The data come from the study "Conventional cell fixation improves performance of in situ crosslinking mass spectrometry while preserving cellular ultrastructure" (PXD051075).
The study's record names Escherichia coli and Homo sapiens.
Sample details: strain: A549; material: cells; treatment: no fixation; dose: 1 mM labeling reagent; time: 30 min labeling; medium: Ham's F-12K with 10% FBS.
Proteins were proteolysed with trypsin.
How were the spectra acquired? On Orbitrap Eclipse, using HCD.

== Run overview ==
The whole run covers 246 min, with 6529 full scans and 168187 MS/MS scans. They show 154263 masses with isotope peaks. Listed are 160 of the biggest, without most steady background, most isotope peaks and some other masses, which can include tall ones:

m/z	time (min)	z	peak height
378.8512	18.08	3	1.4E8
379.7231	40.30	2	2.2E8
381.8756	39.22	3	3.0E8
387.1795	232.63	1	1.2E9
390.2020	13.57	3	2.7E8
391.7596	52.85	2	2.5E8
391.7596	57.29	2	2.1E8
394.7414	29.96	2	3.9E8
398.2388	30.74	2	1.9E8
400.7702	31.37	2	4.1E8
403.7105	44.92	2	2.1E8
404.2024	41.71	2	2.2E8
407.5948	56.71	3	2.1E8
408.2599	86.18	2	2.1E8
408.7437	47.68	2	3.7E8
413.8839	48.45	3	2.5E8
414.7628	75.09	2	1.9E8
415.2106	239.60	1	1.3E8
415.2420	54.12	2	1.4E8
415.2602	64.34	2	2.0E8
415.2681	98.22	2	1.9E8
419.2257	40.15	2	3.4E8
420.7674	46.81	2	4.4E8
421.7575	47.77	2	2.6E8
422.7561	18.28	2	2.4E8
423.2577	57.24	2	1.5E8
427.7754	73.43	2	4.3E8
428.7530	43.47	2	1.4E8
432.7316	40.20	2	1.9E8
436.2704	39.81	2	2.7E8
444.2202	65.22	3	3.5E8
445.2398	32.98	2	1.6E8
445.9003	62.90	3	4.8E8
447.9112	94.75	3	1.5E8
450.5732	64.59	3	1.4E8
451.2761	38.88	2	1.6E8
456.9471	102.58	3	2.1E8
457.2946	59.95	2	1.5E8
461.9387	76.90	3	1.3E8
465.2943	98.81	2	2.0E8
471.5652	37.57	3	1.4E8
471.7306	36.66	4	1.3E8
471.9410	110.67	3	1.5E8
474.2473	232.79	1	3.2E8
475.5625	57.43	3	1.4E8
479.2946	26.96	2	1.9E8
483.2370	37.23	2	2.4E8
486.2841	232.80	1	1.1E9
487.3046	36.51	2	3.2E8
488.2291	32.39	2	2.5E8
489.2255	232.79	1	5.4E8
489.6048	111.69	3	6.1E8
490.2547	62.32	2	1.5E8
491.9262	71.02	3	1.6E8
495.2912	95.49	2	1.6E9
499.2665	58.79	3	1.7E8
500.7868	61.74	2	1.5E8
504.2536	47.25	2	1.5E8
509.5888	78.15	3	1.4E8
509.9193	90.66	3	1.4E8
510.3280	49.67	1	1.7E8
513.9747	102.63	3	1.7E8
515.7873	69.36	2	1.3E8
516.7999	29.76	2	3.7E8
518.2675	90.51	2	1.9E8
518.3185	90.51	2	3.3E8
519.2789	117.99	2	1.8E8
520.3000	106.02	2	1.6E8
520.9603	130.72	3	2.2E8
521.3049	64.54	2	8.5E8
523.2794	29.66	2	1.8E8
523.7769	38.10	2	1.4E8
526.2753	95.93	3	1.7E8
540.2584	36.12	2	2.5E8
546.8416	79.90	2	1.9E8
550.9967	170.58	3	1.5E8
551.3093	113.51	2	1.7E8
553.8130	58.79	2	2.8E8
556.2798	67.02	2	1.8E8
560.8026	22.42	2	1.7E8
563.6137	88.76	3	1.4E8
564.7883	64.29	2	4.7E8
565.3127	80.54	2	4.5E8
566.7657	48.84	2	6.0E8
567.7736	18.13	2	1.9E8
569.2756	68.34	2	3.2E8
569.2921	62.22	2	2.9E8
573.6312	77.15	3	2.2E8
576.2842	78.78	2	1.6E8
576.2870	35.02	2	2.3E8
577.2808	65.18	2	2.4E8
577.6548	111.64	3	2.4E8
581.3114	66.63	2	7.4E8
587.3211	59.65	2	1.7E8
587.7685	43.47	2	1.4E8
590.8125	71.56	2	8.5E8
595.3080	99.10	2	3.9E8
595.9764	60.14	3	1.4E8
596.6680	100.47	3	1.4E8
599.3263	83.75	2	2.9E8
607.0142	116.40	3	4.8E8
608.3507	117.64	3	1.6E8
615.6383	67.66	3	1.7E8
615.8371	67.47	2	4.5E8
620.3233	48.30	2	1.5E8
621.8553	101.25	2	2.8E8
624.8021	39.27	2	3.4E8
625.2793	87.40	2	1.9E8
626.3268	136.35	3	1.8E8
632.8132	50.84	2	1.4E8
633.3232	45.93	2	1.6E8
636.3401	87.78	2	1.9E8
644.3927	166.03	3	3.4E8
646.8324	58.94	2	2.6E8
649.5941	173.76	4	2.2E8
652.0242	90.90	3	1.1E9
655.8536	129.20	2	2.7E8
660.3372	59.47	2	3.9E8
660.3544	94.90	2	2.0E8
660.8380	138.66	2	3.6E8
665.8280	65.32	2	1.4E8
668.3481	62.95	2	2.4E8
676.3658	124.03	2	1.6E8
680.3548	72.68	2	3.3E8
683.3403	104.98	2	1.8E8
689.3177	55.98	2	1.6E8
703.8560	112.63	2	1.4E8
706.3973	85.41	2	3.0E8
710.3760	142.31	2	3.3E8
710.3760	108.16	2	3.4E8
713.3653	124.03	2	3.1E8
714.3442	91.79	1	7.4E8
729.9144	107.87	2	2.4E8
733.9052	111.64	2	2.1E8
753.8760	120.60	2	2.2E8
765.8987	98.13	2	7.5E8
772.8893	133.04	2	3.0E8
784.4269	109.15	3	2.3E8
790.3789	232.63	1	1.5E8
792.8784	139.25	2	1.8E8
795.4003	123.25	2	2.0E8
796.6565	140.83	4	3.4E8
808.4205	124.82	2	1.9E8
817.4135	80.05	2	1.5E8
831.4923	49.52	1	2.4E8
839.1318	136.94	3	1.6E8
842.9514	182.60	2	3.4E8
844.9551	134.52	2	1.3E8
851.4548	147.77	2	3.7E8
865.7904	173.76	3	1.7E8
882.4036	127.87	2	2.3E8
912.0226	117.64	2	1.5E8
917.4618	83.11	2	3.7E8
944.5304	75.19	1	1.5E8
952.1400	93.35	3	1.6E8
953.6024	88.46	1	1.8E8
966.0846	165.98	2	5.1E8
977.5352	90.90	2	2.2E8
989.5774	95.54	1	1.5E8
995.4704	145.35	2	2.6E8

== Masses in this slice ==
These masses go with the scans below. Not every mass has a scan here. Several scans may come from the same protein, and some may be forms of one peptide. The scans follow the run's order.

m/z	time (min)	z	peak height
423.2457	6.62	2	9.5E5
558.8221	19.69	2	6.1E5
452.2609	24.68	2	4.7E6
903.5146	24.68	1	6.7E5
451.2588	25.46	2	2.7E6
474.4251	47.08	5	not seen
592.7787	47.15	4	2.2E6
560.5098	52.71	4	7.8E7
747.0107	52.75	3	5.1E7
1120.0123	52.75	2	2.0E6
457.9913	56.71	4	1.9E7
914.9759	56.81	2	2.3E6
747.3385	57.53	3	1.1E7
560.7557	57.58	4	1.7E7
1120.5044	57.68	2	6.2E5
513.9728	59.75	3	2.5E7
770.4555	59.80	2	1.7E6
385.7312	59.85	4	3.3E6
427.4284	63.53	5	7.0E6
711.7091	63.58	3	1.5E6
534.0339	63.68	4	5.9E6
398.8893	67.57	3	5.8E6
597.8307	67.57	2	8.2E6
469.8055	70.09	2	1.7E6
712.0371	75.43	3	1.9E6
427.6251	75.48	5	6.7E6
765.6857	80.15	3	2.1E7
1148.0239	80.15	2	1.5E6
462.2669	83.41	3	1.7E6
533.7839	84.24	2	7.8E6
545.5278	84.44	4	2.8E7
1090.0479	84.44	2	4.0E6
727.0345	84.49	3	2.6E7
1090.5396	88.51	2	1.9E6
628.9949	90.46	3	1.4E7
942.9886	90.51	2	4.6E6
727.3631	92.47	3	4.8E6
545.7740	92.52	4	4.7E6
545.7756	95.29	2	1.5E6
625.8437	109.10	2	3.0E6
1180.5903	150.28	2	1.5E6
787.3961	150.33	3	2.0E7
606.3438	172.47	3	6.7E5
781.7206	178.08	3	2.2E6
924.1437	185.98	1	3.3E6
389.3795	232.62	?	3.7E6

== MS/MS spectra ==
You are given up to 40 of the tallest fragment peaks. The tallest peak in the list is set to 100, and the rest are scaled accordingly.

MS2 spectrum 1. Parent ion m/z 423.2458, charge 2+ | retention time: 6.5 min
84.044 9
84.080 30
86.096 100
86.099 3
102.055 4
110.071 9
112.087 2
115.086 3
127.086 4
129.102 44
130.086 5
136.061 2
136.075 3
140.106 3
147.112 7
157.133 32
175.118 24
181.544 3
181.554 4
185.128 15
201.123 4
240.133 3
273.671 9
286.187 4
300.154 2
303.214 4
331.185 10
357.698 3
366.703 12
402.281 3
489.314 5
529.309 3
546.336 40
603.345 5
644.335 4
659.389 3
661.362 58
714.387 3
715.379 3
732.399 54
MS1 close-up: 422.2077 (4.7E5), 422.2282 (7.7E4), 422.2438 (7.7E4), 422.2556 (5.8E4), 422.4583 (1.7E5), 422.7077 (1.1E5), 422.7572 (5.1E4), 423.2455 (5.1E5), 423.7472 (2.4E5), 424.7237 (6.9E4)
Leading candidate: IADGSVKR
Reliability: 0.99
Peaks accounted for: 84.080 immonium K-NH3, 86.096 immonium L/I, 112.087 immonium R-NH3, 157.133 a2, 175.118 y1, 185.128 b2, 273.671 y5^2, 286.187 y2-NH3, 300.154 b3, 303.214 y2, 331.185 y6^2, 357.698 y7-H2O^2, 366.703 y7^2, 402.281 y3, 489.314 y4, 529.309 y5-NH3, 546.336 y5, 644.335 y6-NH3, 661.362 y6, 714.387 y7-H2O, 715.379 y7-NH3, 732.399 y7

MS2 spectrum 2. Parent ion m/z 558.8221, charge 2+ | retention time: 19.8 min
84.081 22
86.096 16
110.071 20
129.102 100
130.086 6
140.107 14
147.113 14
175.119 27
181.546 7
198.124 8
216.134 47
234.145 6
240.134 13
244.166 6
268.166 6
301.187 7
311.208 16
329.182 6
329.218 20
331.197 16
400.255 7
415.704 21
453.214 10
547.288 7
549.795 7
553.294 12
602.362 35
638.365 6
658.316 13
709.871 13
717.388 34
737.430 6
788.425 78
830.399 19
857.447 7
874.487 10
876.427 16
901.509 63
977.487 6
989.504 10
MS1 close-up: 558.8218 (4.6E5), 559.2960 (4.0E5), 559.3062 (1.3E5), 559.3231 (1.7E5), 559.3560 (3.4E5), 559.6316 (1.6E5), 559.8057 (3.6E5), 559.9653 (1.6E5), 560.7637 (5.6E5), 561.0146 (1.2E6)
Leading candidate: SKIADGSVK(+56.03)R
Reliability: 0.85
Peaks accounted for: 84.081 immonium K-NH3, 86.096 immonium L/I, 175.119 y1, 198.124 b2-H2O, 216.134 b2, 311.208 b3-H2O, 329.218 b3, 400.255 b4, 602.362 y5, 717.388 y6, 788.425 y7, 901.509 y8

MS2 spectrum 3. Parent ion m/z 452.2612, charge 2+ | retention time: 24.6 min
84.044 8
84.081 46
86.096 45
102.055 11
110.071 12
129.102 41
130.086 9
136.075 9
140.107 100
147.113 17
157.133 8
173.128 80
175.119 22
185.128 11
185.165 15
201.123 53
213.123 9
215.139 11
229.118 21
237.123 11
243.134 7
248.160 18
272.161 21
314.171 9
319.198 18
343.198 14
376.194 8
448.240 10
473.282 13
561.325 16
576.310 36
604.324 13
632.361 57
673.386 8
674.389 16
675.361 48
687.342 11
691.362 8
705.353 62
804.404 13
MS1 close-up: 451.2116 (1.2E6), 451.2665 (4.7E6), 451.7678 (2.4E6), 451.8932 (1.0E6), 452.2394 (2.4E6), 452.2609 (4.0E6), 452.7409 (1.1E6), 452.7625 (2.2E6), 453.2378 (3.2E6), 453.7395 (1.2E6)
Leading candidate: SK(+56.03)ALEATK
Reliability: 0.90
Peaks accounted for: 84.044 immonium E-H2O, 84.081 immonium K-NH3, 86.096 immonium L/I, 102.055 immonium E, 129.102 y1-H2O, 130.086 y1-NH3, 147.113 y1, 248.160 y2, 272.161 b2, 314.171 int. ALE, 319.198 y3, 343.198 b3, 448.240 y4, 561.325 y5, 632.361 y6

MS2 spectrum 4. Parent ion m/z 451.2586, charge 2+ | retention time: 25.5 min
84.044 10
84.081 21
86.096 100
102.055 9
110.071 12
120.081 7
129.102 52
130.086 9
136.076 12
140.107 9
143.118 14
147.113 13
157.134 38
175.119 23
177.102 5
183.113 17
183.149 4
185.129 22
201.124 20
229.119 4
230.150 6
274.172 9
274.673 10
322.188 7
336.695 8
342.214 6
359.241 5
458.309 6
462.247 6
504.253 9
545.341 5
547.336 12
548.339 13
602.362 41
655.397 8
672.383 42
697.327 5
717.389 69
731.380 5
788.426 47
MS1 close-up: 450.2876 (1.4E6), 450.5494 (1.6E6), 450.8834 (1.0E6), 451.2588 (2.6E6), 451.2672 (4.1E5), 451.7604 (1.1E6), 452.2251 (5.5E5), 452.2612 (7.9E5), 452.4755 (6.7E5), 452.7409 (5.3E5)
Relative to scan 1, the neutral mass is about 56.03 Da heavier. Shared peaks include scan 1's b2 and y1. Moved by the same mass: scan 1's y2 to 359.241, y3 to 458.309, y4 to 545.341, y5 to 602.362, y6 to 717.389.
Leading candidate: IADGSVK(+56.03)R
Reliability: 0.90
Peaks accounted for: 86.096 immonium L/I, 157.134 a2, 175.119 y1, 185.129 b2, 342.214 y2-NH3, 359.241 y2, 458.309 y3, 545.341 y4, 602.362 y5, 717.389 y6, 788.426 y7

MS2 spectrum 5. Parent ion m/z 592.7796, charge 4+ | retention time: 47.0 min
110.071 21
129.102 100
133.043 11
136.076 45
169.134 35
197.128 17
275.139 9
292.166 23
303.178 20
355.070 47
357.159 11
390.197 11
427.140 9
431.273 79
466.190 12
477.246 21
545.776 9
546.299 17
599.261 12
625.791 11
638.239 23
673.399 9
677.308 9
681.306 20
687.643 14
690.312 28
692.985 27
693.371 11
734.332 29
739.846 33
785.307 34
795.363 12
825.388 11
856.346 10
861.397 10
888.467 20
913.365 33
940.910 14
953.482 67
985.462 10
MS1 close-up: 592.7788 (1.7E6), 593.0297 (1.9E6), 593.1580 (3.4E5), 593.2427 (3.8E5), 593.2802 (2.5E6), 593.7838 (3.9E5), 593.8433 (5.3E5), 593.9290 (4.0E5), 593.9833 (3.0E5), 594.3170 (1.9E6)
Leading candidate: YKPVC(+57.02)NQVEC(+57.02)HPYFN(+0.98)QRK
Reliability: 0.98
Peaks accounted for: 110.071 immonium H, 129.102 y1-H2O, 133.043 immonium C(cam), 136.076 immonium Y, 169.134 int. PV-CO, 197.128 int. PV, 275.139 b2-NH3, 292.166 b2, 357.159 int. PVC(+57.02), 427.140 int. EC(+57.02)H, 431.273 y3, 477.246 y7^2, 545.776 y8^2, 546.299 y4, 599.261 int. PVC(+57.02)NQ, 625.791 y9^2, 681.306 y10-H2O^2, 690.312 y10^2, 692.985 y16^3, 693.371 y5, 739.846 y11^2, 795.363 y12-NH3^2, 940.910 y14^2, 953.482 y7

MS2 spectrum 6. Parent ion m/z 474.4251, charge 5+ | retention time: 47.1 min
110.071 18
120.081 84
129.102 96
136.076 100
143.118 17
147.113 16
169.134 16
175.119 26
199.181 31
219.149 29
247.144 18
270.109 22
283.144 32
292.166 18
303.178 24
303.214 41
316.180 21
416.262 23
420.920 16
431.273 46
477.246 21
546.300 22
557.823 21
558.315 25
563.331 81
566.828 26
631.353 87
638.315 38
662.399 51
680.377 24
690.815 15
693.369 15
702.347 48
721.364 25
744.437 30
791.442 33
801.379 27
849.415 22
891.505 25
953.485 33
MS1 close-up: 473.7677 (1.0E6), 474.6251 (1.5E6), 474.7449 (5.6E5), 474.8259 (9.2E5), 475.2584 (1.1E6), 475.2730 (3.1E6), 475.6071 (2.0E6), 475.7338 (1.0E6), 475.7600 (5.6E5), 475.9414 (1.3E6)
The same neutral mass as scan 5, at another charge and at about the same time. Shared peaks include that scan's b2, y3, y4, y5, y7 and y7^2.
Leading candidate: YKPVC(+57.02)NQVEC(+57.02)HPYFN(+0.98)QRK
Reliability: 0.90
Peaks accounted for: 110.071 immonium H, 120.081 immonium F, 129.102 y1-H2O, 136.076 immonium Y, 147.113 y1, 292.166 b2, 303.214 y2, 431.273 y3, 477.246 y7^2, 546.300 y4, 693.369 y5, 953.485 y7

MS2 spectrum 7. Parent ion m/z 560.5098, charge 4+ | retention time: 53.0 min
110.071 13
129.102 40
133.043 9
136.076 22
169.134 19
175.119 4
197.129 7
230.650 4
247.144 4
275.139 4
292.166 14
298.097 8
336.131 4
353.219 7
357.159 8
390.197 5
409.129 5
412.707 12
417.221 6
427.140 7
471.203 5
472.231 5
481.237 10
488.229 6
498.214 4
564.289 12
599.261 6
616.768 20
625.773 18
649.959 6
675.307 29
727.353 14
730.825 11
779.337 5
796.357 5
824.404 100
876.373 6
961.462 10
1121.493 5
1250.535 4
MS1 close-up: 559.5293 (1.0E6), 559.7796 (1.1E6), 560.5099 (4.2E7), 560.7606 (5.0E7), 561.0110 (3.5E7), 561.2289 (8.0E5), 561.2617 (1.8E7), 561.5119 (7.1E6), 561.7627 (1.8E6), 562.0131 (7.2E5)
Against scan 6, the neutral mass is about 129.08 Da lighter. The peaks in common include that scan's b2. Shifted by that mass, divided by the ion's charge: that scan's y4 to 417.221 (y3 here), y5 to 564.289 (y4 here), y7 to 824.404 (y6 here), y7^2 to 412.707 (y6^2 here).
Leading candidate: YKPVC(+57.02)NQVEC(+57.02)HPYFNQR
Reliability: 0.99
Peaks accounted for: 110.071 immonium H, 133.043 immonium C(cam), 136.076 immonium Y, 169.134 int. PV-CO, 175.119 y1, 197.129 int. PV, 275.139 b2-NH3, 292.166 b2, 298.097 int. C(+57.02)H, 357.159 int. PVC(+57.02), 409.129 int. EC(+57.02)H-H2O, 412.707 y6^2, 417.221 y3, 427.140 int. EC(+57.02)H, 471.203 int. PVC(+57.02)N, 481.237 y7^2, 564.289 y4, 599.261 int. PVC(+57.02)NQ, 616.768 y9-H2O^2, 625.773 y9^2, 649.959 y15^3, 675.307 y10^2, 727.353 y5, 730.825 y11-NH3^2, 796.357 y12^2, 824.404 y6, 876.373 y13^2, 961.462 y7, 1121.493 y8, 1250.535 y9

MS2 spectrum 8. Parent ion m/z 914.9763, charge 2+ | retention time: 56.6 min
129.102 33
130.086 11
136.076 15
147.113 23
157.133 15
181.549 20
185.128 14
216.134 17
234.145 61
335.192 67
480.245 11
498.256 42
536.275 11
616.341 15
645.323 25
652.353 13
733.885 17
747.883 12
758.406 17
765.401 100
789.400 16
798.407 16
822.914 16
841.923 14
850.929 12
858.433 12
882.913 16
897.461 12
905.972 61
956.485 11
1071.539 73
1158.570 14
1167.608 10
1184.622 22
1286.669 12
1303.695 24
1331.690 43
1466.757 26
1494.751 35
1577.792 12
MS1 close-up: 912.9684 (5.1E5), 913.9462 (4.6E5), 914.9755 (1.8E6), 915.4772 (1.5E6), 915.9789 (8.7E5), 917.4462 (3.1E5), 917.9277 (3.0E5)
Relative to scan 1, this peptide measures about 983.46 Da heavier. The peaks in common include that scan's b2. Shifted by that mass, divided by the ion's charge: that scan's y1 to 1158.570 (y9 here), y2 to 1286.669 (y10 here), y5^2 to 765.401 (y13^2 here), y6^2 to 822.914 (y14^2 here), y7^2 to 858.433 (y15^2 here).
Leading candidate: IADGSVKREDIFYTSK
Reliability: 0.99
Peaks accounted for: 129.102 y1-H2O, 130.086 y1-NH3, 136.076 immonium Y, 147.113 y1, 157.133 a2, 185.128 b2, 216.134 y2-H2O, 234.145 y2, 335.192 y3, 480.245 y4-H2O, 498.256 y4, 536.275 b10^2, 645.323 y5, 747.883 b13^2, 758.406 y6, 765.401 y13^2, 789.400 b14-H2O^2, 798.407 b14^2, 822.914 y14^2, 841.923 b15^2, 858.433 y15^2, 905.972 parent-H2O^2, 1071.539 b10, 1158.570 y9, 1167.608 b11-NH3, 1184.622 b11, 1286.669 y10, 1303.695 a12, 1331.690 b12, 1466.757 a13, 1494.751 b13, 1577.792 b14-H2O

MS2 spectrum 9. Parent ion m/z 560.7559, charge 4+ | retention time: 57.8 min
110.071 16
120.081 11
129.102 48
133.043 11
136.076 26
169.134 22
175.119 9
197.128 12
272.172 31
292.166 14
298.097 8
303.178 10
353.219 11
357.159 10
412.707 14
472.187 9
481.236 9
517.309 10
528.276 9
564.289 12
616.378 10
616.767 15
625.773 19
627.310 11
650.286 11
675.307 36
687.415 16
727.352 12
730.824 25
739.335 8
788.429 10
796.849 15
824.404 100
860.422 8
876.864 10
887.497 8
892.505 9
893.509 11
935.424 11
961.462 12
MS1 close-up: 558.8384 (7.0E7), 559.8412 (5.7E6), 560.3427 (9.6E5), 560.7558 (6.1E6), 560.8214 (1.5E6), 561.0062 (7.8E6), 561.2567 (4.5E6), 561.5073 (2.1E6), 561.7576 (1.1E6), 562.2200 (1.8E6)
Compared with scan 7, this peptide measures about 0.98 Da heavier. Shared peaks include scan 7's y4, y5, y6, y6^2, y7, y7^2, y9^2 and y10^2. Moved by the same mass, divided by the ion's charge: that scan's y12^2 to 796.849, y13^2 to 876.864, y15^3 to 650.286.
Leading candidate: YKPVC(+57.02)N(+0.98)QVEC(+57.02)HPYFNQR
Reliability: 0.98
Peaks accounted for: 110.071 immonium H, 120.081 immonium F, 133.043 immonium C(cam), 136.076 immonium Y, 169.134 int. PV-CO, 175.119 y1, 197.128 int. PV, 292.166 b2, 298.097 int. C(+57.02)H, 303.178 y2, 357.159 int. PVC(+57.02), 412.707 y6^2, 472.187 int. PVC(+57.02)N(+0.98), 481.236 y7^2, 564.289 y4, 616.767 y9-H2O^2, 625.773 y9^2, 650.286 y15^3, 675.307 y10^2, 727.352 y5, 730.824 y11-NH3^2, 739.335 y11^2, 796.849 y12^2, 824.404 y6, 876.864 y13^2, 961.462 y7

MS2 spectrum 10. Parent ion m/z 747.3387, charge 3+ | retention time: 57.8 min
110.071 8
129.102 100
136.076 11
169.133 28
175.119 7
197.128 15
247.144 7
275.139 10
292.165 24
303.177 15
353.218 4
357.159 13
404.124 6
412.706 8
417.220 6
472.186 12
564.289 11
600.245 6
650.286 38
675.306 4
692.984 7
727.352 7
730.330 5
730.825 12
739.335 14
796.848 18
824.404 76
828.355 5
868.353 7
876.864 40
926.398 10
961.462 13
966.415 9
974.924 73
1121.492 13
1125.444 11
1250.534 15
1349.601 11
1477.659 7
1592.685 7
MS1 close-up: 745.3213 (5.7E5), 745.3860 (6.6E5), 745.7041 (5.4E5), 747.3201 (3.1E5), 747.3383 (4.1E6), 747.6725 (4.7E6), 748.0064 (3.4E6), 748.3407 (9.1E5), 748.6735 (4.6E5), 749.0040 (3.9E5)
Same neutral mass as scan 9, at another charge and at about the same time. Shared peaks include scan 9's y6, y6^2, y7, y10^2, y11^2, y12^2, y13^2 and y15^3.
Leading candidate: YKPVC(+57.02)N(+0.98)QVEC(+57.02)HPYFNQR
Reliability: 0.99
Peaks accounted for: 110.071 immonium H, 136.076 immonium Y, 169.133 int. PV-CO, 175.119 y1, 197.128 int. PV, 275.139 b2-NH3, 292.165 b2, 303.177 y2, 357.159 int. PVC(+57.02), 404.124 int. C(+57.02)N(+0.98)Q, 412.706 y6^2, 417.220 y3, 472.186 int. PVC(+57.02)N(+0.98), 564.289 y4, 600.245 int. PVC(+57.02)N(+0.98)Q, 650.286 y15^3, 675.306 y10^2, 692.984 y16^3, 727.352 y5, 730.330 y11-H2O^2, 730.825 y11-NH3^2, 739.335 y11^2, 796.848 y12^2, 824.404 y6, 868.353 y13-NH3^2, 876.864 y13^2, 926.398 y14^2, 961.462 y7, 966.415 y15-NH3^2, 974.924 y15^2, 1121.492 y8, 1250.534 y9, 1349.601 y10, 1477.659 y11, 1592.685 y12

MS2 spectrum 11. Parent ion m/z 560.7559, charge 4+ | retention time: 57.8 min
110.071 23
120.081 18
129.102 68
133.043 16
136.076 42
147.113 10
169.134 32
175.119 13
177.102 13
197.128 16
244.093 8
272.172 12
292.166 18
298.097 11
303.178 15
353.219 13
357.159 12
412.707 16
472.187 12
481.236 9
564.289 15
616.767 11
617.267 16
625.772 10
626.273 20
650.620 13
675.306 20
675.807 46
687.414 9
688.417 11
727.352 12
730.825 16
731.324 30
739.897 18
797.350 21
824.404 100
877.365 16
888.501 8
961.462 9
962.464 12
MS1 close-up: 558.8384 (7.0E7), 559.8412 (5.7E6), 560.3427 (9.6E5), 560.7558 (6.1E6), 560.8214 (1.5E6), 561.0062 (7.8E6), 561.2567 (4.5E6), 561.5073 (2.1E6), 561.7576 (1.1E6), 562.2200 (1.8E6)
Same precursor as scan 9 and at about the same time. Shared peaks include that scan's y4, y5, y6, y6^2, y7, y7^2, y9^2 and y10^2.
Leading candidate: YKPVC(+57.02)N(+0.98)QVEC(+57.02)HPYFNQR
Reliability: 0.90
Runners-up: YKPVC(+57.02)NQ(+0.98)VEC(+57.02)HPYFNQR (0.10)
Fragments explained for the leading candidate: 110.071 immonium H, 120.081 immonium F, 133.043 immonium C(cam), 136.076 immonium Y, 169.134 int. PV-CO, 175.119 y1, 197.128 int. PV, 244.093 int. N(+0.98)Q, 292.166 b2, 298.097 int. C(+57.02)H, 303.178 y2, 357.159 int. PVC(+57.02), 412.707 y6^2, 472.187 int. PVC(+57.02)N(+0.98), 481.236 y7^2, 564.289 y4, 616.767 y9-H2O^2, 617.267 y9-H2O^2 M+1, 625.772 y9^2, 675.306 y10^2, 727.352 y5, 730.825 y11-NH3^2, 824.404 y6, 961.462 y7

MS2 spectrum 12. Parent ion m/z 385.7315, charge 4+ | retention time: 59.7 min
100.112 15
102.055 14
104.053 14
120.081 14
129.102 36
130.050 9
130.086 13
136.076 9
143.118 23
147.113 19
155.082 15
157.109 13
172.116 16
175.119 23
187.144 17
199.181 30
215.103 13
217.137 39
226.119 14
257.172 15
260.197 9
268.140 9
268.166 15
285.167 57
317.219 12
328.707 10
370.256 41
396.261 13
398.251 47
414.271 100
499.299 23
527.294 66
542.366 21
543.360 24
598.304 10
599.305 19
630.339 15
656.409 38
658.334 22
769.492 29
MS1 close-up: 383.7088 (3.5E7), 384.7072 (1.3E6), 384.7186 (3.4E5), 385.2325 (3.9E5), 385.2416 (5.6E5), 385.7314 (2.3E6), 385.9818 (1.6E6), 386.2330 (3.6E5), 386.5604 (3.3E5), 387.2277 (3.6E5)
Leading candidate: RQLEMILNKPGLK
Reliability: 0.99
Peaks accounted for: 102.055 immonium E, 104.053 immonium M, 129.102 y1-H2O, 130.086 y1-NH3, 147.113 y1, 155.082 int. PG, 257.172 y7^3, 260.197 y2, 268.140 b2-NH3, 268.166 int. PGL, 285.167 b2, 317.219 y3, 328.707 y6^2, 370.256 a3, 396.261 y4-H2O, 398.251 b3, 414.271 y4, 499.299 a4, 527.294 b4, 542.366 y5, 630.339 a5, 656.409 y6, 658.334 b5, 769.492 y7

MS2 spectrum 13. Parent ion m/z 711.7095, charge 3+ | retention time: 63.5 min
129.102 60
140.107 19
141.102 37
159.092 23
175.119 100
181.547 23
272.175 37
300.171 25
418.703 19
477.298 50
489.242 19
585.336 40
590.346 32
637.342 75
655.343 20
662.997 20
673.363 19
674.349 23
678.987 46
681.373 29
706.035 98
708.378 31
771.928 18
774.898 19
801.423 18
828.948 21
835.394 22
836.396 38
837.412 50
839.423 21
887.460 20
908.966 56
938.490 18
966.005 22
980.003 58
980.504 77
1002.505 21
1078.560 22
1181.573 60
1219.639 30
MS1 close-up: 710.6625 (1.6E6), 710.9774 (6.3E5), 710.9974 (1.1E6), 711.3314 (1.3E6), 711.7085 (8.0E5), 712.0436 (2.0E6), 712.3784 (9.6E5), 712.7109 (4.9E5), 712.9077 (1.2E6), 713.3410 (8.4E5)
Leading candidate: LWC(+57.02)NSHRPELVRPALER
Reliability: 0.90
Peaks accounted for: 159.092 immonium W, 175.119 y1, 272.175 a2, 300.171 b2, 477.298 y8^2, 585.336 y5, 590.346 y10^2, 706.035 parent-NH3^3, 771.928 y13-NH3^2, 774.898 b12^2, 828.948 y14-NH3^2, 908.966 y15-NH3^2, 980.003 b16^2, 980.504 b16^2 M+1

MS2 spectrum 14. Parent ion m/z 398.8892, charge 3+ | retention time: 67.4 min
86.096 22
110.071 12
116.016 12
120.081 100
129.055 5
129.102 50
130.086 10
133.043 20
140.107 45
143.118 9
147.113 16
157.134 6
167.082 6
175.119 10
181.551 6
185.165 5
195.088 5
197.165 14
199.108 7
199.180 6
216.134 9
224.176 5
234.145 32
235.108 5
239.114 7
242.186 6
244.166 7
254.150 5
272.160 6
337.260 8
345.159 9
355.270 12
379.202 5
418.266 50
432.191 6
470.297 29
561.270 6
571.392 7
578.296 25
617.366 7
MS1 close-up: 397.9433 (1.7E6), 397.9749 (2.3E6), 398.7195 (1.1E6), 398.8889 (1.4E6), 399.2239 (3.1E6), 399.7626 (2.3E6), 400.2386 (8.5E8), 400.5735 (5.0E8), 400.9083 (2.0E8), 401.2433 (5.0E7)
Leading candidate: KLLDFC(+57.02)K(+56.03)SK
Reliability: 0.90
Peaks accounted for: 86.096 immonium L/I, 120.081 immonium F, 129.102 y1-H2O, 130.086 y1-NH3, 133.043 immonium C(cam), 147.113 y1, 216.134 y2-H2O, 224.176 b2-H2O, 234.145 y2, 242.186 b2, 244.166 int. K(+56.03)S-CO, 254.150 int. K(+56.03)S-H2O, 272.160 int. K(+56.03)S, 337.260 b3-H2O, 345.159 int. C(+57.02)K(+56.03), 355.270 b3, 418.266 y3, 432.191 int. C(+57.02)K(+56.03)S, 470.297 b4, 561.270 y4-NH3, 578.296 y4, 617.366 b5

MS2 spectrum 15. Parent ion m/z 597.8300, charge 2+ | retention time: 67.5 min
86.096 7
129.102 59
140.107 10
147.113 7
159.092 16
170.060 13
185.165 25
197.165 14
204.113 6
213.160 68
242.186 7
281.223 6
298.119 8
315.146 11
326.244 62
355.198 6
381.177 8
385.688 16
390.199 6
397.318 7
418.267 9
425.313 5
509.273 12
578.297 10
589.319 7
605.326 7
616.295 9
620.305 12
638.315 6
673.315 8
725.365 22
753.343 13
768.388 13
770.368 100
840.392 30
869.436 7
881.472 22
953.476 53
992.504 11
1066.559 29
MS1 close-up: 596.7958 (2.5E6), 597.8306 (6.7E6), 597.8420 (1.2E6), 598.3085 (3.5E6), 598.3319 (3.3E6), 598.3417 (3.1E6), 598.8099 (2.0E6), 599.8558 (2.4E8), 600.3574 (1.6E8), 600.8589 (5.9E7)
The same neutral mass as scan 14, in a different charge state and at about the same time. Shared peaks include scan 14's b2, y1, y3 and y4.
Leading candidate: KLLDFC(+57.02)K(+56.03)SK
Reliability: 0.85
Peaks accounted for: 86.096 immonium L/I, 129.102 y1-H2O, 147.113 y1, 242.186 b2, 418.267 y3, 578.297 y4, 589.319 parent-NH3^2, 725.365 y5, 840.392 y6, 953.476 y7, 1066.559 y8

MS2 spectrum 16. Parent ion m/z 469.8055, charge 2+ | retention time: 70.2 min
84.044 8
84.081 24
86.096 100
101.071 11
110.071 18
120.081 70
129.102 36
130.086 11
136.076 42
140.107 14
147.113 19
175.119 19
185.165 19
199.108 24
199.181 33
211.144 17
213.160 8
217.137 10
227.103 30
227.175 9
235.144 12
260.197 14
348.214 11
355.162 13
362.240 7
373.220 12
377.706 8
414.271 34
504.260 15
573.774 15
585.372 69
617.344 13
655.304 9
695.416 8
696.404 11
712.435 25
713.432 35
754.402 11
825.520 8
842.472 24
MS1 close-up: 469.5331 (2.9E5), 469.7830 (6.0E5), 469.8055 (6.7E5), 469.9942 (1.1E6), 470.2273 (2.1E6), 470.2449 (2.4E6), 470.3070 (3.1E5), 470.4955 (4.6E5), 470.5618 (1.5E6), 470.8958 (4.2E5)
Leading candidate: LLNK(+56.03)PGLK
Reliability: 0.45
Runners-up: ILNK(+56.03)PGLK (0.45)
Fragments explained for the leading candidate: 84.081 immonium K-NH3, 86.096 immonium L/I, 129.102 y1-H2O, 130.086 y1-NH3, 147.113 y1, 199.181 a2, 227.175 b2, 260.197 y2, 414.271 y4, 712.435 y6, 825.520 y7

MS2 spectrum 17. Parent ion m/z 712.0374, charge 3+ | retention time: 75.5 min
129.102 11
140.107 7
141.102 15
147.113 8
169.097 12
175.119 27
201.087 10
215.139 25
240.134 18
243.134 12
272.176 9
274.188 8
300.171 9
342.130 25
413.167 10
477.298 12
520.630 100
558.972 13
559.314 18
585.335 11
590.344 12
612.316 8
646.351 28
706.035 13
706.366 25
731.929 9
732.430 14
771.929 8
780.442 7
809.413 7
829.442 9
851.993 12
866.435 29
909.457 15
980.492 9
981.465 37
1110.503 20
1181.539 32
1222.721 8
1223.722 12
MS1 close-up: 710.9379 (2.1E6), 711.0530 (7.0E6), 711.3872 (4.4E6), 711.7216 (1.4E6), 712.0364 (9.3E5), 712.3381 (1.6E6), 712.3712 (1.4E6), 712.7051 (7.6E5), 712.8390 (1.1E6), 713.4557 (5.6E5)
Against scan 13, this peptide measures about 0.98 Da heavier. Recurring here: that scan's b2, y1, y5, y8^2 and y10^2. Moved by the same mass, divided by the ion's charge: scan 13's b16^2 to 980.492.
Leading candidate: LWC(+57.02)N(+0.98)SHRPELVRPALER
Reliability: 0.90
Peaks accounted for: 175.119 y1, 272.176 a2, 300.171 b2, 477.298 y8^2, 558.972 y14^3, 585.335 y5, 590.344 y10^2, 612.316 y15^3, 706.035 parent-H2O^3, 706.366 parent-NH3^3, 771.929 y13-NH3^2, 780.442 y13^2, 829.442 y14-NH3^2, 909.457 y15-NH3^2, 980.492 b16^2

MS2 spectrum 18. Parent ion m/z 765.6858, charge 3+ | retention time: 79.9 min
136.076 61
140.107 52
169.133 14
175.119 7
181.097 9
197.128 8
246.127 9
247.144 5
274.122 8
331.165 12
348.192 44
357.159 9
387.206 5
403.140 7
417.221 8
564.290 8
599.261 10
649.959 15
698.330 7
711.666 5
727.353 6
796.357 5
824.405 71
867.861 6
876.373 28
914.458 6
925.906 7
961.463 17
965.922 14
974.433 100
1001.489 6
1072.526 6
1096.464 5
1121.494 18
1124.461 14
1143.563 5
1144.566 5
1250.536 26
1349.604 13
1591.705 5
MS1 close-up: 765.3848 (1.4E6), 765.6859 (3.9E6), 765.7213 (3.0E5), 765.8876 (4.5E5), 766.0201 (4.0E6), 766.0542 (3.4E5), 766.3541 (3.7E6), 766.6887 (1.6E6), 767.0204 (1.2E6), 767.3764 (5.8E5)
Against scan 7, this peptide measures about 56.03 Da heavier. Recurring here: that scan's y5, y6, y7, y8, y9, y12^2, y13^2 and y15^3. Shifted by that mass: that scan's b2 to 348.192.
Leading candidate: YK(+56.03)PVC(+57.02)NQVEC(+57.02)HPYFNQR
Reliability: 0.90
Peaks accounted for: 136.076 immonium Y, 169.133 int. PV-CO, 175.119 y1, 197.128 int. PV, 331.165 b2-NH3, 348.192 b2, 357.159 int. PVC(+57.02), 403.140 int. C(+57.02)NQ, 417.221 y3, 564.290 y4, 599.261 int. PVC(+57.02)NQ, 649.959 y15^3, 698.330 int. PVC(+57.02)NQV, 727.353 y5, 796.357 y12^2, 824.405 y6, 867.861 y13-NH3^2, 876.373 y13^2, 925.906 y14^2, 961.463 y7, 965.922 y15-NH3^2, 974.433 y15^2, 1121.494 y8, 1250.536 y9, 1349.604 y10, 1591.705 y12

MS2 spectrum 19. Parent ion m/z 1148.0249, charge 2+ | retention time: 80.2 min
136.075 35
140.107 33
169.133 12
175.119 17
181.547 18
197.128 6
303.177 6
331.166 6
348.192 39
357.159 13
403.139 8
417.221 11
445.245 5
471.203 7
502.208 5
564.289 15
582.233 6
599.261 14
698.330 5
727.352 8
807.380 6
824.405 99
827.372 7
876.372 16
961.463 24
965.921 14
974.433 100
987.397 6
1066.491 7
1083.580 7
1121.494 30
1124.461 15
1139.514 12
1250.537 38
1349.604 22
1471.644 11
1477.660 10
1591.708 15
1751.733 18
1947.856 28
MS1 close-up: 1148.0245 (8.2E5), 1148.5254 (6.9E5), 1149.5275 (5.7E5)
The same neutral mass as scan 18, at another charge and at about the same time. The peaks in common include that scan's y6, y7, y8, y9, y10, y12, y13^2 and y15^2.
Leading candidate: YK(+56.03)PVC(+57.02)NQVEC(+57.02)HPYFNQR
Reliability: 0.90
Peaks accounted for: 136.075 immonium Y, 169.133 int. PV-CO, 175.119 y1, 197.128 int. PV, 303.177 y2, 331.166 b2-NH3, 348.192 b2, 357.159 int. PVC(+57.02), 403.139 int. C(+57.02)NQ, 417.221 y3, 445.245 b3, 471.203 int. PVC(+57.02)N, 502.208 int. VC(+57.02)NQ, 564.289 y4, 599.261 int. PVC(+57.02)NQ, 698.330 int. PVC(+57.02)NQV, 727.352 y5, 807.380 y6-NH3, 824.405 y6, 876.372 y13^2, 961.463 y7, 965.921 y15-NH3^2, 974.433 y15^2, 1066.491 y16^2, 1121.494 y8, 1139.514 parent-NH3^2, 1250.537 y9, 1349.604 y10, 1471.644 b11, 1477.660 y11, 1591.708 y12, 1751.733 y13, 1947.856 y15

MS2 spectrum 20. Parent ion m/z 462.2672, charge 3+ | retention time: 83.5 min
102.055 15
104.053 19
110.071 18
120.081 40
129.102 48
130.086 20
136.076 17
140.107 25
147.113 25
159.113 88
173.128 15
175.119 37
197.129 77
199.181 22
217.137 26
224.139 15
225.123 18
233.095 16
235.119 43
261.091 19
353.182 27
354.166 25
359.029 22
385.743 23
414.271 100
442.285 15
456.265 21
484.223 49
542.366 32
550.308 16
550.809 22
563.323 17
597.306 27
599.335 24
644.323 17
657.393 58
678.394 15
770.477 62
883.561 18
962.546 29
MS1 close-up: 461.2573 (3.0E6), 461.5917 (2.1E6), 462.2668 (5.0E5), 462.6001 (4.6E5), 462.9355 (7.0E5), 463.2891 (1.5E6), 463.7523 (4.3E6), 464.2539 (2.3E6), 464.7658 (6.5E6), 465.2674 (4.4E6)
Relative to scan 12, this peptide measures about 155.12 Da lighter. Shared peaks include scan 12's y1, y4 and y5.
Leading candidate: QLEMILN(+0.98)KPGLK
Reliability: 0.99
Peaks accounted for: 102.055 immonium E, 104.053 immonium M, 129.102 y1-H2O, 130.086 y1-NH3, 147.113 y1, 159.113 y3^2, 224.139 b2-H2O, 225.123 b2-NH3, 233.095 int. EM-CO, 261.091 int. EM, 353.182 b3-H2O, 354.166 b3-NH3, 385.743 y7^2, 414.271 y4, 442.285 y8^2, 456.265 parent-H2O^3, 484.223 b4-H2O, 542.366 y5, 563.323 y10-H2O^2, 597.306 b5-H2O, 657.393 y6, 770.477 y7, 883.561 y8

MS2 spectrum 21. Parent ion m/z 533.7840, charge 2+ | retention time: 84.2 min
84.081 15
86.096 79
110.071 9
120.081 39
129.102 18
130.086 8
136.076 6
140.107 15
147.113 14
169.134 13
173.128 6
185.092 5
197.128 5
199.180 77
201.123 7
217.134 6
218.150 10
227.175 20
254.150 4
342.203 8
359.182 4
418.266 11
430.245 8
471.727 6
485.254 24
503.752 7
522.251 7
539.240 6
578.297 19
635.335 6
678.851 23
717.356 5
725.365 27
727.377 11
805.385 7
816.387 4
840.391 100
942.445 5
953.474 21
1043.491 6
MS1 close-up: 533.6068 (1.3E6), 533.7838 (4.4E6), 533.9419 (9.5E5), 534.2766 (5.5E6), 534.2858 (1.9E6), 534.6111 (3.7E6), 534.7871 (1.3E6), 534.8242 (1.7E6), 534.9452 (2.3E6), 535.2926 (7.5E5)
Against scan 15, the neutral mass is about 128.09 Da lighter. Shared peaks include scan 15's y1, y3, y4, y5, y6 and y7.
Leading candidate: LLDFC(+57.02)K(+56.03)SK
Reliability: 0.90
Peaks accounted for: 84.081 immonium K-NH3, 86.096 immonium L/I, 120.081 immonium F, 129.102 y1-H2O, 130.086 y1-NH3, 147.113 y1, 199.180 a2, 227.175 b2, 342.203 b3, 418.266 y3, 578.297 y4, 725.365 y5, 840.391 y6, 953.474 y7

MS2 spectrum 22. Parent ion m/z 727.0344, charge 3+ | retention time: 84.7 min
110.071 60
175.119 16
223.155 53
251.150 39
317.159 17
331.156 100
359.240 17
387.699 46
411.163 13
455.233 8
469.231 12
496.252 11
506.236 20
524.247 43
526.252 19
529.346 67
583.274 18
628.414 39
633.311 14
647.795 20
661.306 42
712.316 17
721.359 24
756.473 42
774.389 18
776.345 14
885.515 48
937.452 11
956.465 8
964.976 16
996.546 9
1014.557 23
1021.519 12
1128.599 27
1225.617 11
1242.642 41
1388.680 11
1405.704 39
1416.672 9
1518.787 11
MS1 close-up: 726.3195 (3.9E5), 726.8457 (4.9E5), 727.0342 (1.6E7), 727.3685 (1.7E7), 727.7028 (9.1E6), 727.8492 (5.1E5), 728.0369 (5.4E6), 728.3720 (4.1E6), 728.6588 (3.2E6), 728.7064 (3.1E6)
Leading candidate: HIDSAHLYNNEEQVGLAIR
Reliability: 0.99
Peaks accounted for: 110.071 immonium H, 175.119 y1, 223.155 a2, 251.150 b2, 331.156 b6^2, 359.240 y3, 387.699 b7^2, 411.163 int. DSAH, 469.231 b8^2, 496.252 a5, 506.236 b5-H2O, 524.247 b5, 526.252 b9^2, 529.346 y5, 583.274 b10^2, 628.414 y6, 633.311 a6, 647.795 b11^2, 661.306 b6, 712.316 b12^2, 721.359 parent-NH3^3, 756.473 y7, 774.389 b7, 776.345 b13^2, 885.515 y8, 937.452 b8, 956.465 y17-NH3^2, 964.976 y17^2, 996.546 y9-H2O, 1014.557 y9, 1021.519 y18^2, 1128.599 y10, 1225.617 y11-NH3, 1242.642 y11, 1388.680 y12-NH3, 1405.704 y12, 1518.787 y13

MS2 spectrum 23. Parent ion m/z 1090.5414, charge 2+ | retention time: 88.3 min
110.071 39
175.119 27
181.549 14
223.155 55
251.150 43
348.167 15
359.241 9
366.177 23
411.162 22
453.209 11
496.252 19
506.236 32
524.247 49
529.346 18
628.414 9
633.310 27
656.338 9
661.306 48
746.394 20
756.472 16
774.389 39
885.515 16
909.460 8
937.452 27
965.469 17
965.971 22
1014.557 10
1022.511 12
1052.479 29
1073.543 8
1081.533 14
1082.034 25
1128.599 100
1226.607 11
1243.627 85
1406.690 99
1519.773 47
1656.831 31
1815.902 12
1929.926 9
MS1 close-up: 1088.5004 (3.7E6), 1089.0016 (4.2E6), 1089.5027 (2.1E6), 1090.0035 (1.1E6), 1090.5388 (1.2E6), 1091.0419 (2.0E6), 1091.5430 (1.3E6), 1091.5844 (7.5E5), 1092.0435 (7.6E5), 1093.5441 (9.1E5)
Compared with scan 22, this peptide measures about 0.99 Da heavier. Shared peaks include scan 22's y1, y3, y5, y6, y7, y8, y9 and y10. Shifted by that mass, divided by the ion's charge: that scan's y11 to 1243.627, y12 to 1406.690, y13 to 1519.773, y17^2 to 965.469.
Leading candidate: HIDSAHLYN(+0.98)NEEQVGLAIR
Reliability: 0.99
Peaks accounted for: 110.071 immonium H, 175.119 y1, 223.155 a2, 251.150 b2, 348.167 b3-H2O, 359.241 y3, 366.177 b3, 411.162 int. DSAH, 453.209 b4, 496.252 a5, 506.236 b5-H2O, 524.247 b5, 529.346 y5, 628.414 y6, 633.310 a6, 661.306 b6, 746.394 a7, 756.472 y7, 774.389 b7, 885.515 y8, 909.460 a8, 937.452 b8, 965.469 y17^2, 965.971 y17^2 M+1, 1014.557 y9, 1052.479 b9, 1081.533 parent-H2O^2, 1082.034 parent-NH3^2, 1128.599 y10, 1226.607 y11-NH3, 1243.627 y11, 1406.690 y12, 1519.773 y13, 1656.831 y14, 1929.926 y17

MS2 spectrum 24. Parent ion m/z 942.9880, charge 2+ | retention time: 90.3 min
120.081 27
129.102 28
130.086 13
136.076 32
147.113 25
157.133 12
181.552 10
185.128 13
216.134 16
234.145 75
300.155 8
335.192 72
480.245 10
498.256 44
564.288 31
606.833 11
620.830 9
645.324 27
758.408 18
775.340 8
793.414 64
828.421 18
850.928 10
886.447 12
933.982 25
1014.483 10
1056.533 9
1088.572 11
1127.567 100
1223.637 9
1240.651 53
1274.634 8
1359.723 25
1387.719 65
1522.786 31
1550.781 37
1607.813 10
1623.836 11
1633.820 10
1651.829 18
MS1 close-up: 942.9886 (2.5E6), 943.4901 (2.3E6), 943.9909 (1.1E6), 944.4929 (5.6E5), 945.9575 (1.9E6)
Compared with scan 8, this peptide measures about 56.02 Da heavier. Shared peaks include that scan's b2, y1, y2, y3, y4, y5 and y6. Moved by the same mass, divided by the ion's charge: scan 8's b10 to 1127.567, b10^2 to 564.288, b11 to 1240.651, b12 to 1387.719, b13 to 1550.781.
Leading candidate: IADGSVK(+56.03)REDIFYTSK
Reliability: 0.85
Peaks accounted for: 120.081 immonium F, 129.102 y1-H2O, 130.086 y1-NH3, 136.076 immonium Y, 147.113 y1, 157.133 a2, 185.128 b2, 216.134 y2-H2O, 234.145 y2, 300.155 b3, 335.192 y3, 480.245 y4-H2O, 498.256 y4, 564.288 b10^2, 620.830 b11^2, 645.324 y5, 758.408 y6, 793.414 y13^2, 850.928 y14^2, 886.447 y15^2, 933.982 parent-H2O^2, 1127.567 b10, 1223.637 b11-NH3, 1240.651 b11, 1359.723 a12, 1387.719 b12, 1522.786 a13, 1550.781 b13, 1623.836 a14, 1633.820 b14-H2O, 1651.829 b14

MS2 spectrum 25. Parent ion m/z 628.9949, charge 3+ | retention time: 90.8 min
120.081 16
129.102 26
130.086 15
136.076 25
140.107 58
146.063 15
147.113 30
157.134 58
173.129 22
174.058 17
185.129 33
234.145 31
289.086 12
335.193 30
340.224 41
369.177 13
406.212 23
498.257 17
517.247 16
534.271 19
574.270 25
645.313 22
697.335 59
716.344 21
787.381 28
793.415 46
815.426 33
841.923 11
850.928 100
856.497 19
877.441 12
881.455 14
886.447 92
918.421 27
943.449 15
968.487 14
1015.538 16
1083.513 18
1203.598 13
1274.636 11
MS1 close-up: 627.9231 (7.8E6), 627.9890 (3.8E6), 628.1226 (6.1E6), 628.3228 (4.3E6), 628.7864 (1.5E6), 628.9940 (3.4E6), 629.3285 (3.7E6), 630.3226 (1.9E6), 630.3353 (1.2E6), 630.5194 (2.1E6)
Same neutral mass as scan 24, at another charge and at about the same time. The peaks in common include scan 24's b2, y1, y2, y3, y4, y13^2, y14^2 and y15^2.
Leading candidate: IADGSVK(+56.03)REDIFYTSK
Reliability: 0.75
Peaks accounted for: 120.081 immonium F, 129.102 y1-H2O, 130.086 y1-NH3, 136.076 immonium Y, 147.113 y1, 157.134 a2, 185.129 b2, 234.145 y2, 335.193 y3, 498.257 y4, 793.415 y13^2, 841.923 y14-H2O^2, 850.928 y14^2, 877.441 y15-H2O^2, 886.447 y15^2

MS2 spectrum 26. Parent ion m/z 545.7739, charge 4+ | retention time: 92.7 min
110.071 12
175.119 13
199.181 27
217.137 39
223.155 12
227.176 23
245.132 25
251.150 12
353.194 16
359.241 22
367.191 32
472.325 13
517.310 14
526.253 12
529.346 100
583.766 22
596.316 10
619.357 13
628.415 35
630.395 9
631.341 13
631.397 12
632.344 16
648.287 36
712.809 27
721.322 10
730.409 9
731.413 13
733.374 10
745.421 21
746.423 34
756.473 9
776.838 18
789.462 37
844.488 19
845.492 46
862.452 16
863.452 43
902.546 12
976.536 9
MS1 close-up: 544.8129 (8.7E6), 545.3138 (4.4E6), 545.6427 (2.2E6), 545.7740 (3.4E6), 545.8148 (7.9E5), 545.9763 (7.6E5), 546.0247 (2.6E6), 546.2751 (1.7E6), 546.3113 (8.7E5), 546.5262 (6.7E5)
The same neutral mass as scan 23, in a different charge state, but 4 min later. A modification may sit on another residue here, which would move the fragments between the two sites. Shared peaks include scan 23's b2, y1, y3, y5, y6 and y7.
Leading candidate: HIDSAHLYNN(+0.98)EEQVGLAIR
Reliability: 0.85
Runners-up: HIDSAHLYN(+0.98)NEEQVGLAIR (0.10)
Fragments explained for the leading candidate: 110.071 immonium H, 175.119 y1, 223.155 a2, 251.150 b2, 359.241 y3, 472.325 y4, 526.253 b9^2, 529.346 y5, 583.766 b10^2, 628.415 y6, 648.287 b11^2, 712.809 b12^2, 756.473 y7, 776.838 b13^2

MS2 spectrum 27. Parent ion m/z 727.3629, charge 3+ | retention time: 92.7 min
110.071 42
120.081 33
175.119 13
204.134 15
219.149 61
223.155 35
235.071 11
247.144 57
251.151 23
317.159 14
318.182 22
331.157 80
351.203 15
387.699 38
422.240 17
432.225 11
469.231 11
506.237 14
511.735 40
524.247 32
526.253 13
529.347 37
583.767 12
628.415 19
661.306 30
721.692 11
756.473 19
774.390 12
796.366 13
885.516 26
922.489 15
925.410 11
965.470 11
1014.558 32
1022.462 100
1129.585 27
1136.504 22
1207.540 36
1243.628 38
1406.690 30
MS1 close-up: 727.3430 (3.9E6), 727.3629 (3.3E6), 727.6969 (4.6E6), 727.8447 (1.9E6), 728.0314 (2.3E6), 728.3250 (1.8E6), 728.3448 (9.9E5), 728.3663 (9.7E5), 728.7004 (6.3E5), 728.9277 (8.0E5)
The same neutral mass as scan 26, in a different charge state and at about the same time. Shared peaks include that scan's b2, b9^2, b10^2, y1, y5, y6 and y7.
Leading candidate: HIDSAHLYNN(+0.98)EEQVGLAIR
Reliability: 0.99
Peaks accounted for: 110.071 immonium H, 175.119 y1, 223.155 a2, 251.151 b2, 331.157 b6^2, 387.699 b7^2, 469.231 b8^2, 506.237 b5-H2O, 524.247 b5, 526.253 b9^2, 529.347 y5, 583.767 b10^2, 628.415 y6, 661.306 b6, 721.692 parent-NH3^3, 756.473 y7, 774.390 b7, 885.516 y8, 965.470 y17^2, 1014.558 y9, 1129.585 y10, 1243.628 y11, 1406.690 y12

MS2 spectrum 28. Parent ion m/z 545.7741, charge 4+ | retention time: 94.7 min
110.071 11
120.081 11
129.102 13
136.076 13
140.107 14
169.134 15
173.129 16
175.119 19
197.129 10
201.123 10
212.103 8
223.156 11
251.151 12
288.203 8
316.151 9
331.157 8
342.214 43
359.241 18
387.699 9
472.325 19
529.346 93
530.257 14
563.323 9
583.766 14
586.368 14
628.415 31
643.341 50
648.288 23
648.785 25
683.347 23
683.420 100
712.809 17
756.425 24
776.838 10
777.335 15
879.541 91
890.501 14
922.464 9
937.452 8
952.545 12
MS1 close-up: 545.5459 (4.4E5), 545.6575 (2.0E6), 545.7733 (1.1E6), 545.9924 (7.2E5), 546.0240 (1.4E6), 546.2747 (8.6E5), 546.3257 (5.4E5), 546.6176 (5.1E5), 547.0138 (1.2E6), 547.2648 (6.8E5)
The same neutral mass as scan 27, at another charge, but 2 min later. Recurring here: that scan's b2, b6^2, b7^2, b10^2, y1, y5 and y6.
Leading candidate: HIDSAHLYNN(+0.98)EEQVGLAIR
Reliability: 0.50
Runners-up: HIDSAHLYN(+0.98)NEEQVGLAIR (0.50)
Fragments explained for the leading candidate: 110.071 immonium H, 136.076 immonium Y, 175.119 y1, 223.156 a2, 251.151 b2, 288.203 y2, 316.151 int. IDS, 331.157 b6^2, 342.214 y3-NH3, 359.241 y3, 387.699 b7^2, 472.325 y4, 529.346 y5, 583.766 b10^2, 628.415 y6, 648.288 b11^2, 648.785 b11^2 M+1, 712.809 b12^2, 776.838 b13^2, 777.335 b13^2 M+1, 937.452 b8

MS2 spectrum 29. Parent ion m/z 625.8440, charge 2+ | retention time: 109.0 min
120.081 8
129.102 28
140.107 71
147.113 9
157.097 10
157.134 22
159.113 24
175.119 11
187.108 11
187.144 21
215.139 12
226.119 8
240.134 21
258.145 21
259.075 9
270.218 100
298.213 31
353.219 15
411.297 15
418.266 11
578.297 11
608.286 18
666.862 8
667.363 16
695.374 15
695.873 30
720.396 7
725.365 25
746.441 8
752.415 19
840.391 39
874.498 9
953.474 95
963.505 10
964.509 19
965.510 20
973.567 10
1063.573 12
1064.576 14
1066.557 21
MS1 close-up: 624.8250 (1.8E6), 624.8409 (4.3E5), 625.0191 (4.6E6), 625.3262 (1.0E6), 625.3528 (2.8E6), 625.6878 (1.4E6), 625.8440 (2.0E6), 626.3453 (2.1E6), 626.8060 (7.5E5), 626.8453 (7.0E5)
Relative to scan 14, the neutral mass is about 56.03 Da heavier. Shared peaks include scan 14's y1, y3 and y4. Moved by the same mass: scan 14's b2 to 298.213, b3 to 411.297.
Leading candidate: K(+56.03)LLDFC(+57.02)K(+56.03)SK
Reliability: 0.90
Peaks accounted for: 120.081 immonium F, 129.102 y1-H2O, 147.113 y1, 157.134 a1, 270.218 a2, 298.213 b2, 411.297 b3, 418.266 y3, 578.297 y4, 725.365 y5, 840.391 y6, 953.474 y7, 1066.557 y8

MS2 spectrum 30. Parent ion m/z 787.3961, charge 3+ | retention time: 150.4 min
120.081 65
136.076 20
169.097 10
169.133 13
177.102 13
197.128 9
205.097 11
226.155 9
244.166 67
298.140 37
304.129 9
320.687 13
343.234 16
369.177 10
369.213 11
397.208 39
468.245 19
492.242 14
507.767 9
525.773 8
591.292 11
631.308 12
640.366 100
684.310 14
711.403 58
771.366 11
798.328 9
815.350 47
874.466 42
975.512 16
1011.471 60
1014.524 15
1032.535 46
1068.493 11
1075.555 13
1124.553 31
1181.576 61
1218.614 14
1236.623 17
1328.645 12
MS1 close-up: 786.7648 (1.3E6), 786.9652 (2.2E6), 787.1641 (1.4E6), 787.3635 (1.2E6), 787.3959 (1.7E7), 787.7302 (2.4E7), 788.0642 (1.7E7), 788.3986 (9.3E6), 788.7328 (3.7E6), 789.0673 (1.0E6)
Leading candidate: LNDGHFMPVLGFGTYAPAEVPK
Reliability: 0.99
Peaks accounted for: 120.081 immonium F, 136.076 immonium Y, 169.097 int. AP, 169.133 int. PV-CO, 177.102 int. GF-CO, 197.128 int. PV, 205.097 int. GF, 226.155 y2-H2O, 244.166 y2, 298.140 int. PAE, 320.687 y6^2, 343.234 y3, 369.177 int. APAE, 397.208 int. PAEV, 507.767 y10-H2O^2, 591.292 b11^2, 640.366 y6, 684.310 b6, 711.403 y7, 798.328 b7-NH3, 815.350 b7, 874.466 y8, 975.512 y9, 1011.471 b9, 1014.524 y10-H2O, 1032.535 y10, 1124.553 b10, 1181.576 b11, 1218.614 y12-H2O, 1236.623 y12, 1328.645 b12

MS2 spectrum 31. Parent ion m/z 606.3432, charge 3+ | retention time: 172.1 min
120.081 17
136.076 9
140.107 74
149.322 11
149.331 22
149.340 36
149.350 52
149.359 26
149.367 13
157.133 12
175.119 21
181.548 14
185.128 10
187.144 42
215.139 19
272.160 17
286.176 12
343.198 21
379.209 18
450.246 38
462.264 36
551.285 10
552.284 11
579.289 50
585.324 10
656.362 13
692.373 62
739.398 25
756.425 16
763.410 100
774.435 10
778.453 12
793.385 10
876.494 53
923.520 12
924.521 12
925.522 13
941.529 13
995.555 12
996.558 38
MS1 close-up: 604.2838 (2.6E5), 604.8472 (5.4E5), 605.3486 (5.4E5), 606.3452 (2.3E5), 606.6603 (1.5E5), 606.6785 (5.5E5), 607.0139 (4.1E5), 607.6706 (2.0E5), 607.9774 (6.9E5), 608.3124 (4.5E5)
Leading candidate: SK(+56.03)ALEATK(+56.03)LAIEAGFR
Reliability: 0.85
Peaks accounted for: 120.081 immonium F, 157.133 int. AL-CO, 175.119 y1, 185.128 int. AL, 272.160 b2, 286.176 int. TK(+56.03), 343.198 b3, 379.209 y3, 450.246 y4, 462.264 b8-H2O^2, 579.289 y5, 585.324 b5, 656.362 b6, 692.373 y6, 739.398 b7-H2O, 763.410 y7, 876.494 y8, 923.520 b8-H2O, 924.521 b8-H2O M+1, 925.522 b8-H2O M+2, 941.529 b8

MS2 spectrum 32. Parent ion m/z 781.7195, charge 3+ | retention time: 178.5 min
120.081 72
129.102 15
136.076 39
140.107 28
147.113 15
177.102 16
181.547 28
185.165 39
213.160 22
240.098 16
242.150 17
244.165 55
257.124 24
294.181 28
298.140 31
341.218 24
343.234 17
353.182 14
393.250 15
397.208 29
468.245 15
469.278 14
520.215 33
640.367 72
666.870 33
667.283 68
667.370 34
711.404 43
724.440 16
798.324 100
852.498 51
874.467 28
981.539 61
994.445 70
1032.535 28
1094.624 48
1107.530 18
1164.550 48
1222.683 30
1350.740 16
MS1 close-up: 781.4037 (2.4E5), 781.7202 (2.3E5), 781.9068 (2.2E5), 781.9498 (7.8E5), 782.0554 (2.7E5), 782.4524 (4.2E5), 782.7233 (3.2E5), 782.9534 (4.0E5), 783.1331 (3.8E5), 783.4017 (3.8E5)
Against scan 30, this peptide measures about 17.03 Da lighter. Recurring here: scan 30's y2, y3, y6, y7, y8 and y10. Shifted by that mass: scan 30's b6 to 667.283, b7 to 798.324, b9 to 994.445, b10 to 1107.530, b11 to 1164.550.
Leading candidate: LN(-17.03)DGHFMPVLGFGTYAPAEVPK
Reliability: 0.70
Peaks accounted for: 120.081 immonium F, 129.102 y1-H2O, 136.076 immonium Y, 147.113 y1, 185.165 int. VL-CO, 213.160 int. VL, 244.165 y2, 298.140 a3, 343.234 y3, 397.208 int. PAEV, 520.215 b5, 640.367 y6, 667.283 b6, 711.404 y7, 798.324 b7, 874.467 y8, 994.445 b9, 1032.535 y10, 1107.530 b10, 1164.550 b11

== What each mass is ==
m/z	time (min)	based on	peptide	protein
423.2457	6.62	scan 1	IADGSVKR	AKR1C1 (or a close relative)
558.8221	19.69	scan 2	SKIADGSVK(+56.03)R	AKR1C1 (or a close relative)
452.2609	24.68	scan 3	SK(+56.03)ALEATK	AKR1C1
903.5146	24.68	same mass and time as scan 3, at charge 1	SK(+56.03)ALEATK	AKR1C1
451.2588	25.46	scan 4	IADGSVK(+56.03)R	AKR1C1 (or a close relative)
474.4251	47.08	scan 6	YKPVC(+57.02)NQVEC(+57.02)HPYFN(+0.98)QRK	AKR1C1 (or a close relative)
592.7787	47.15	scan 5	YKPVC(+57.02)NQVEC(+57.02)HPYFN(+0.98)QRK	AKR1C1 (or a close relative)
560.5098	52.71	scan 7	YKPVC(+57.02)NQVEC(+57.02)HPYFNQR	AKR1C1 (or a close relative)
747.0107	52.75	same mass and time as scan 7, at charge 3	YKPVC(+57.02)NQVEC(+57.02)HPYFNQR	AKR1C1 (or a close relative)
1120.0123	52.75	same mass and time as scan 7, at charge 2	YKPVC(+57.02)NQVEC(+57.02)HPYFNQR	AKR1C1 (or a close relative)
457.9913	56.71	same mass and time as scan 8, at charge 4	IADGSVKREDIFYTSK	AKR1C1 (or a close relative)
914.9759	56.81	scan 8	IADGSVKREDIFYTSK	AKR1C1 (or a close relative)
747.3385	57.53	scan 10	YKPVC(+57.02)N(+0.98)QVEC(+57.02)HPYFNQR	AKR1C1 (or a close relative)
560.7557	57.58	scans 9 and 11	YKPVC(+57.02)N(+0.98)QVEC(+57.02)HPYFNQR	AKR1C1 (or a close relative)
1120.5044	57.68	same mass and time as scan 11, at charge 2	YKPVC(+57.02)N(+0.98)QVEC(+57.02)HPYFNQR (site uncertain)	AKR1C1 (or a close relative)
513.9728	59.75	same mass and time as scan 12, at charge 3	RQLEMILNKPGLK	AKR1C1 (or a close relative)
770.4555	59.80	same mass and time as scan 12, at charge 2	RQLEMILNKPGLK	AKR1C1 (or a close relative)
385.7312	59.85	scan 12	RQLEMILNKPGLK	AKR1C1 (or a close relative)
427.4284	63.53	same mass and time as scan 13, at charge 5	LWC(+57.02)NSHRPELVRPALER	AKR1C1
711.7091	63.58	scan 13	LWC(+57.02)NSHRPELVRPALER	AKR1C1
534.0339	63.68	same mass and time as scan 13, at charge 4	LWC(+57.02)NSHRPELVRPALER	AKR1C1
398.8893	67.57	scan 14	KLLDFC(+57.02)K(+56.03)SK	AKR1C1 (or a close relative)
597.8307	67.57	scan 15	KLLDFC(+57.02)K(+56.03)SK	AKR1C1 (or a close relative)
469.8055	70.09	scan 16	LLNK(+56.03)PGLK (I or L uncertain)	AKR1C1 (or a close relative)
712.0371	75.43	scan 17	LWC(+57.02)N(+0.98)SHRPELVRPALER	AKR1C1
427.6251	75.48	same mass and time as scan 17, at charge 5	LWC(+57.02)N(+0.98)SHRPELVRPALER	AKR1C1
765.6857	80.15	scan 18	YK(+56.03)PVC(+57.02)NQVEC(+57.02)HPYFNQR	AKR1C1 (or a close relative)
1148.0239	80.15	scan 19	YK(+56.03)PVC(+57.02)NQVEC(+57.02)HPYFNQR	AKR1C1 (or a close relative)
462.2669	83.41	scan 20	QLEMILN(+0.98)KPGLK	AKR1C1 (or a close relative)
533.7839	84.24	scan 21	LLDFC(+57.02)K(+56.03)SK	AKR1C1 (or a close relative)
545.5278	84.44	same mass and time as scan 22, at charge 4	HIDSAHLYNNEEQVGLAIR	AKR1C1 (or a close relative)
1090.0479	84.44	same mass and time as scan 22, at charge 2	HIDSAHLYNNEEQVGLAIR	AKR1C1 (or a close relative)
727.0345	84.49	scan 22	HIDSAHLYNNEEQVGLAIR	AKR1C1 (or a close relative)
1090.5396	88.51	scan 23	HIDSAHLYN(+0.98)NEEQVGLAIR	AKR1C1 (or a close relative)
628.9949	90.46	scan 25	IADGSVK(+56.03)REDIFYTSK (uncertain)	AKR1C1 (or a close relative), if the peptide is right
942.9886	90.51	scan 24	IADGSVK(+56.03)REDIFYTSK	AKR1C1 (or a close relative)
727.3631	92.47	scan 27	HIDSAHLYNN(+0.98)EEQVGLAIR	AKR1C1 (or a close relative)
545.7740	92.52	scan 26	HIDSAHLYNN(+0.98)EEQVGLAIR (site uncertain)	AKR1C1 (or a close relative)
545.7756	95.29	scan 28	HIDSAHLYNN(+0.98)EEQVGLAIR (site uncertain)	AKR1C1 (or a close relative)
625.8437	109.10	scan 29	K(+56.03)LLDFC(+57.02)K(+56.03)SK	AKR1C1 (or a close relative)
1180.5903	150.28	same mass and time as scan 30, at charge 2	LNDGHFMPVLGFGTYAPAEVPK	AKR1C1 (or a close relative)
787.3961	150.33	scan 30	LNDGHFMPVLGFGTYAPAEVPK	AKR1C1 (or a close relative)
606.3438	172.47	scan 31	SK(+56.03)ALEATK(+56.03)LAIEAGFR	AKR1C1
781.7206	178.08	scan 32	LN(-17.03)DGHFMPVLGFGTYAPAEVPK (uncertain)	AKR1C1 (or a close relative), if the peptide is right
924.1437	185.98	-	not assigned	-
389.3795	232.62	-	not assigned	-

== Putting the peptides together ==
- Scans 1, 2, 3, 4, 5, 6, 7, 8, 9, 10, 11, 12, 13, 14, 15, 16, 17, 18, 19, 20, 21, 22, 23, 24, 26, 27, 28, 29, 30 and 31: 15 peptides of Aldo-keto reductase family 1 member C1 (AKR1C1, Q04828). These scans cover residues 10-101 and 171-209 of its 323 residues. 12 of the peptides could also come from a close relative. Scans 25 and 32 may belong here too.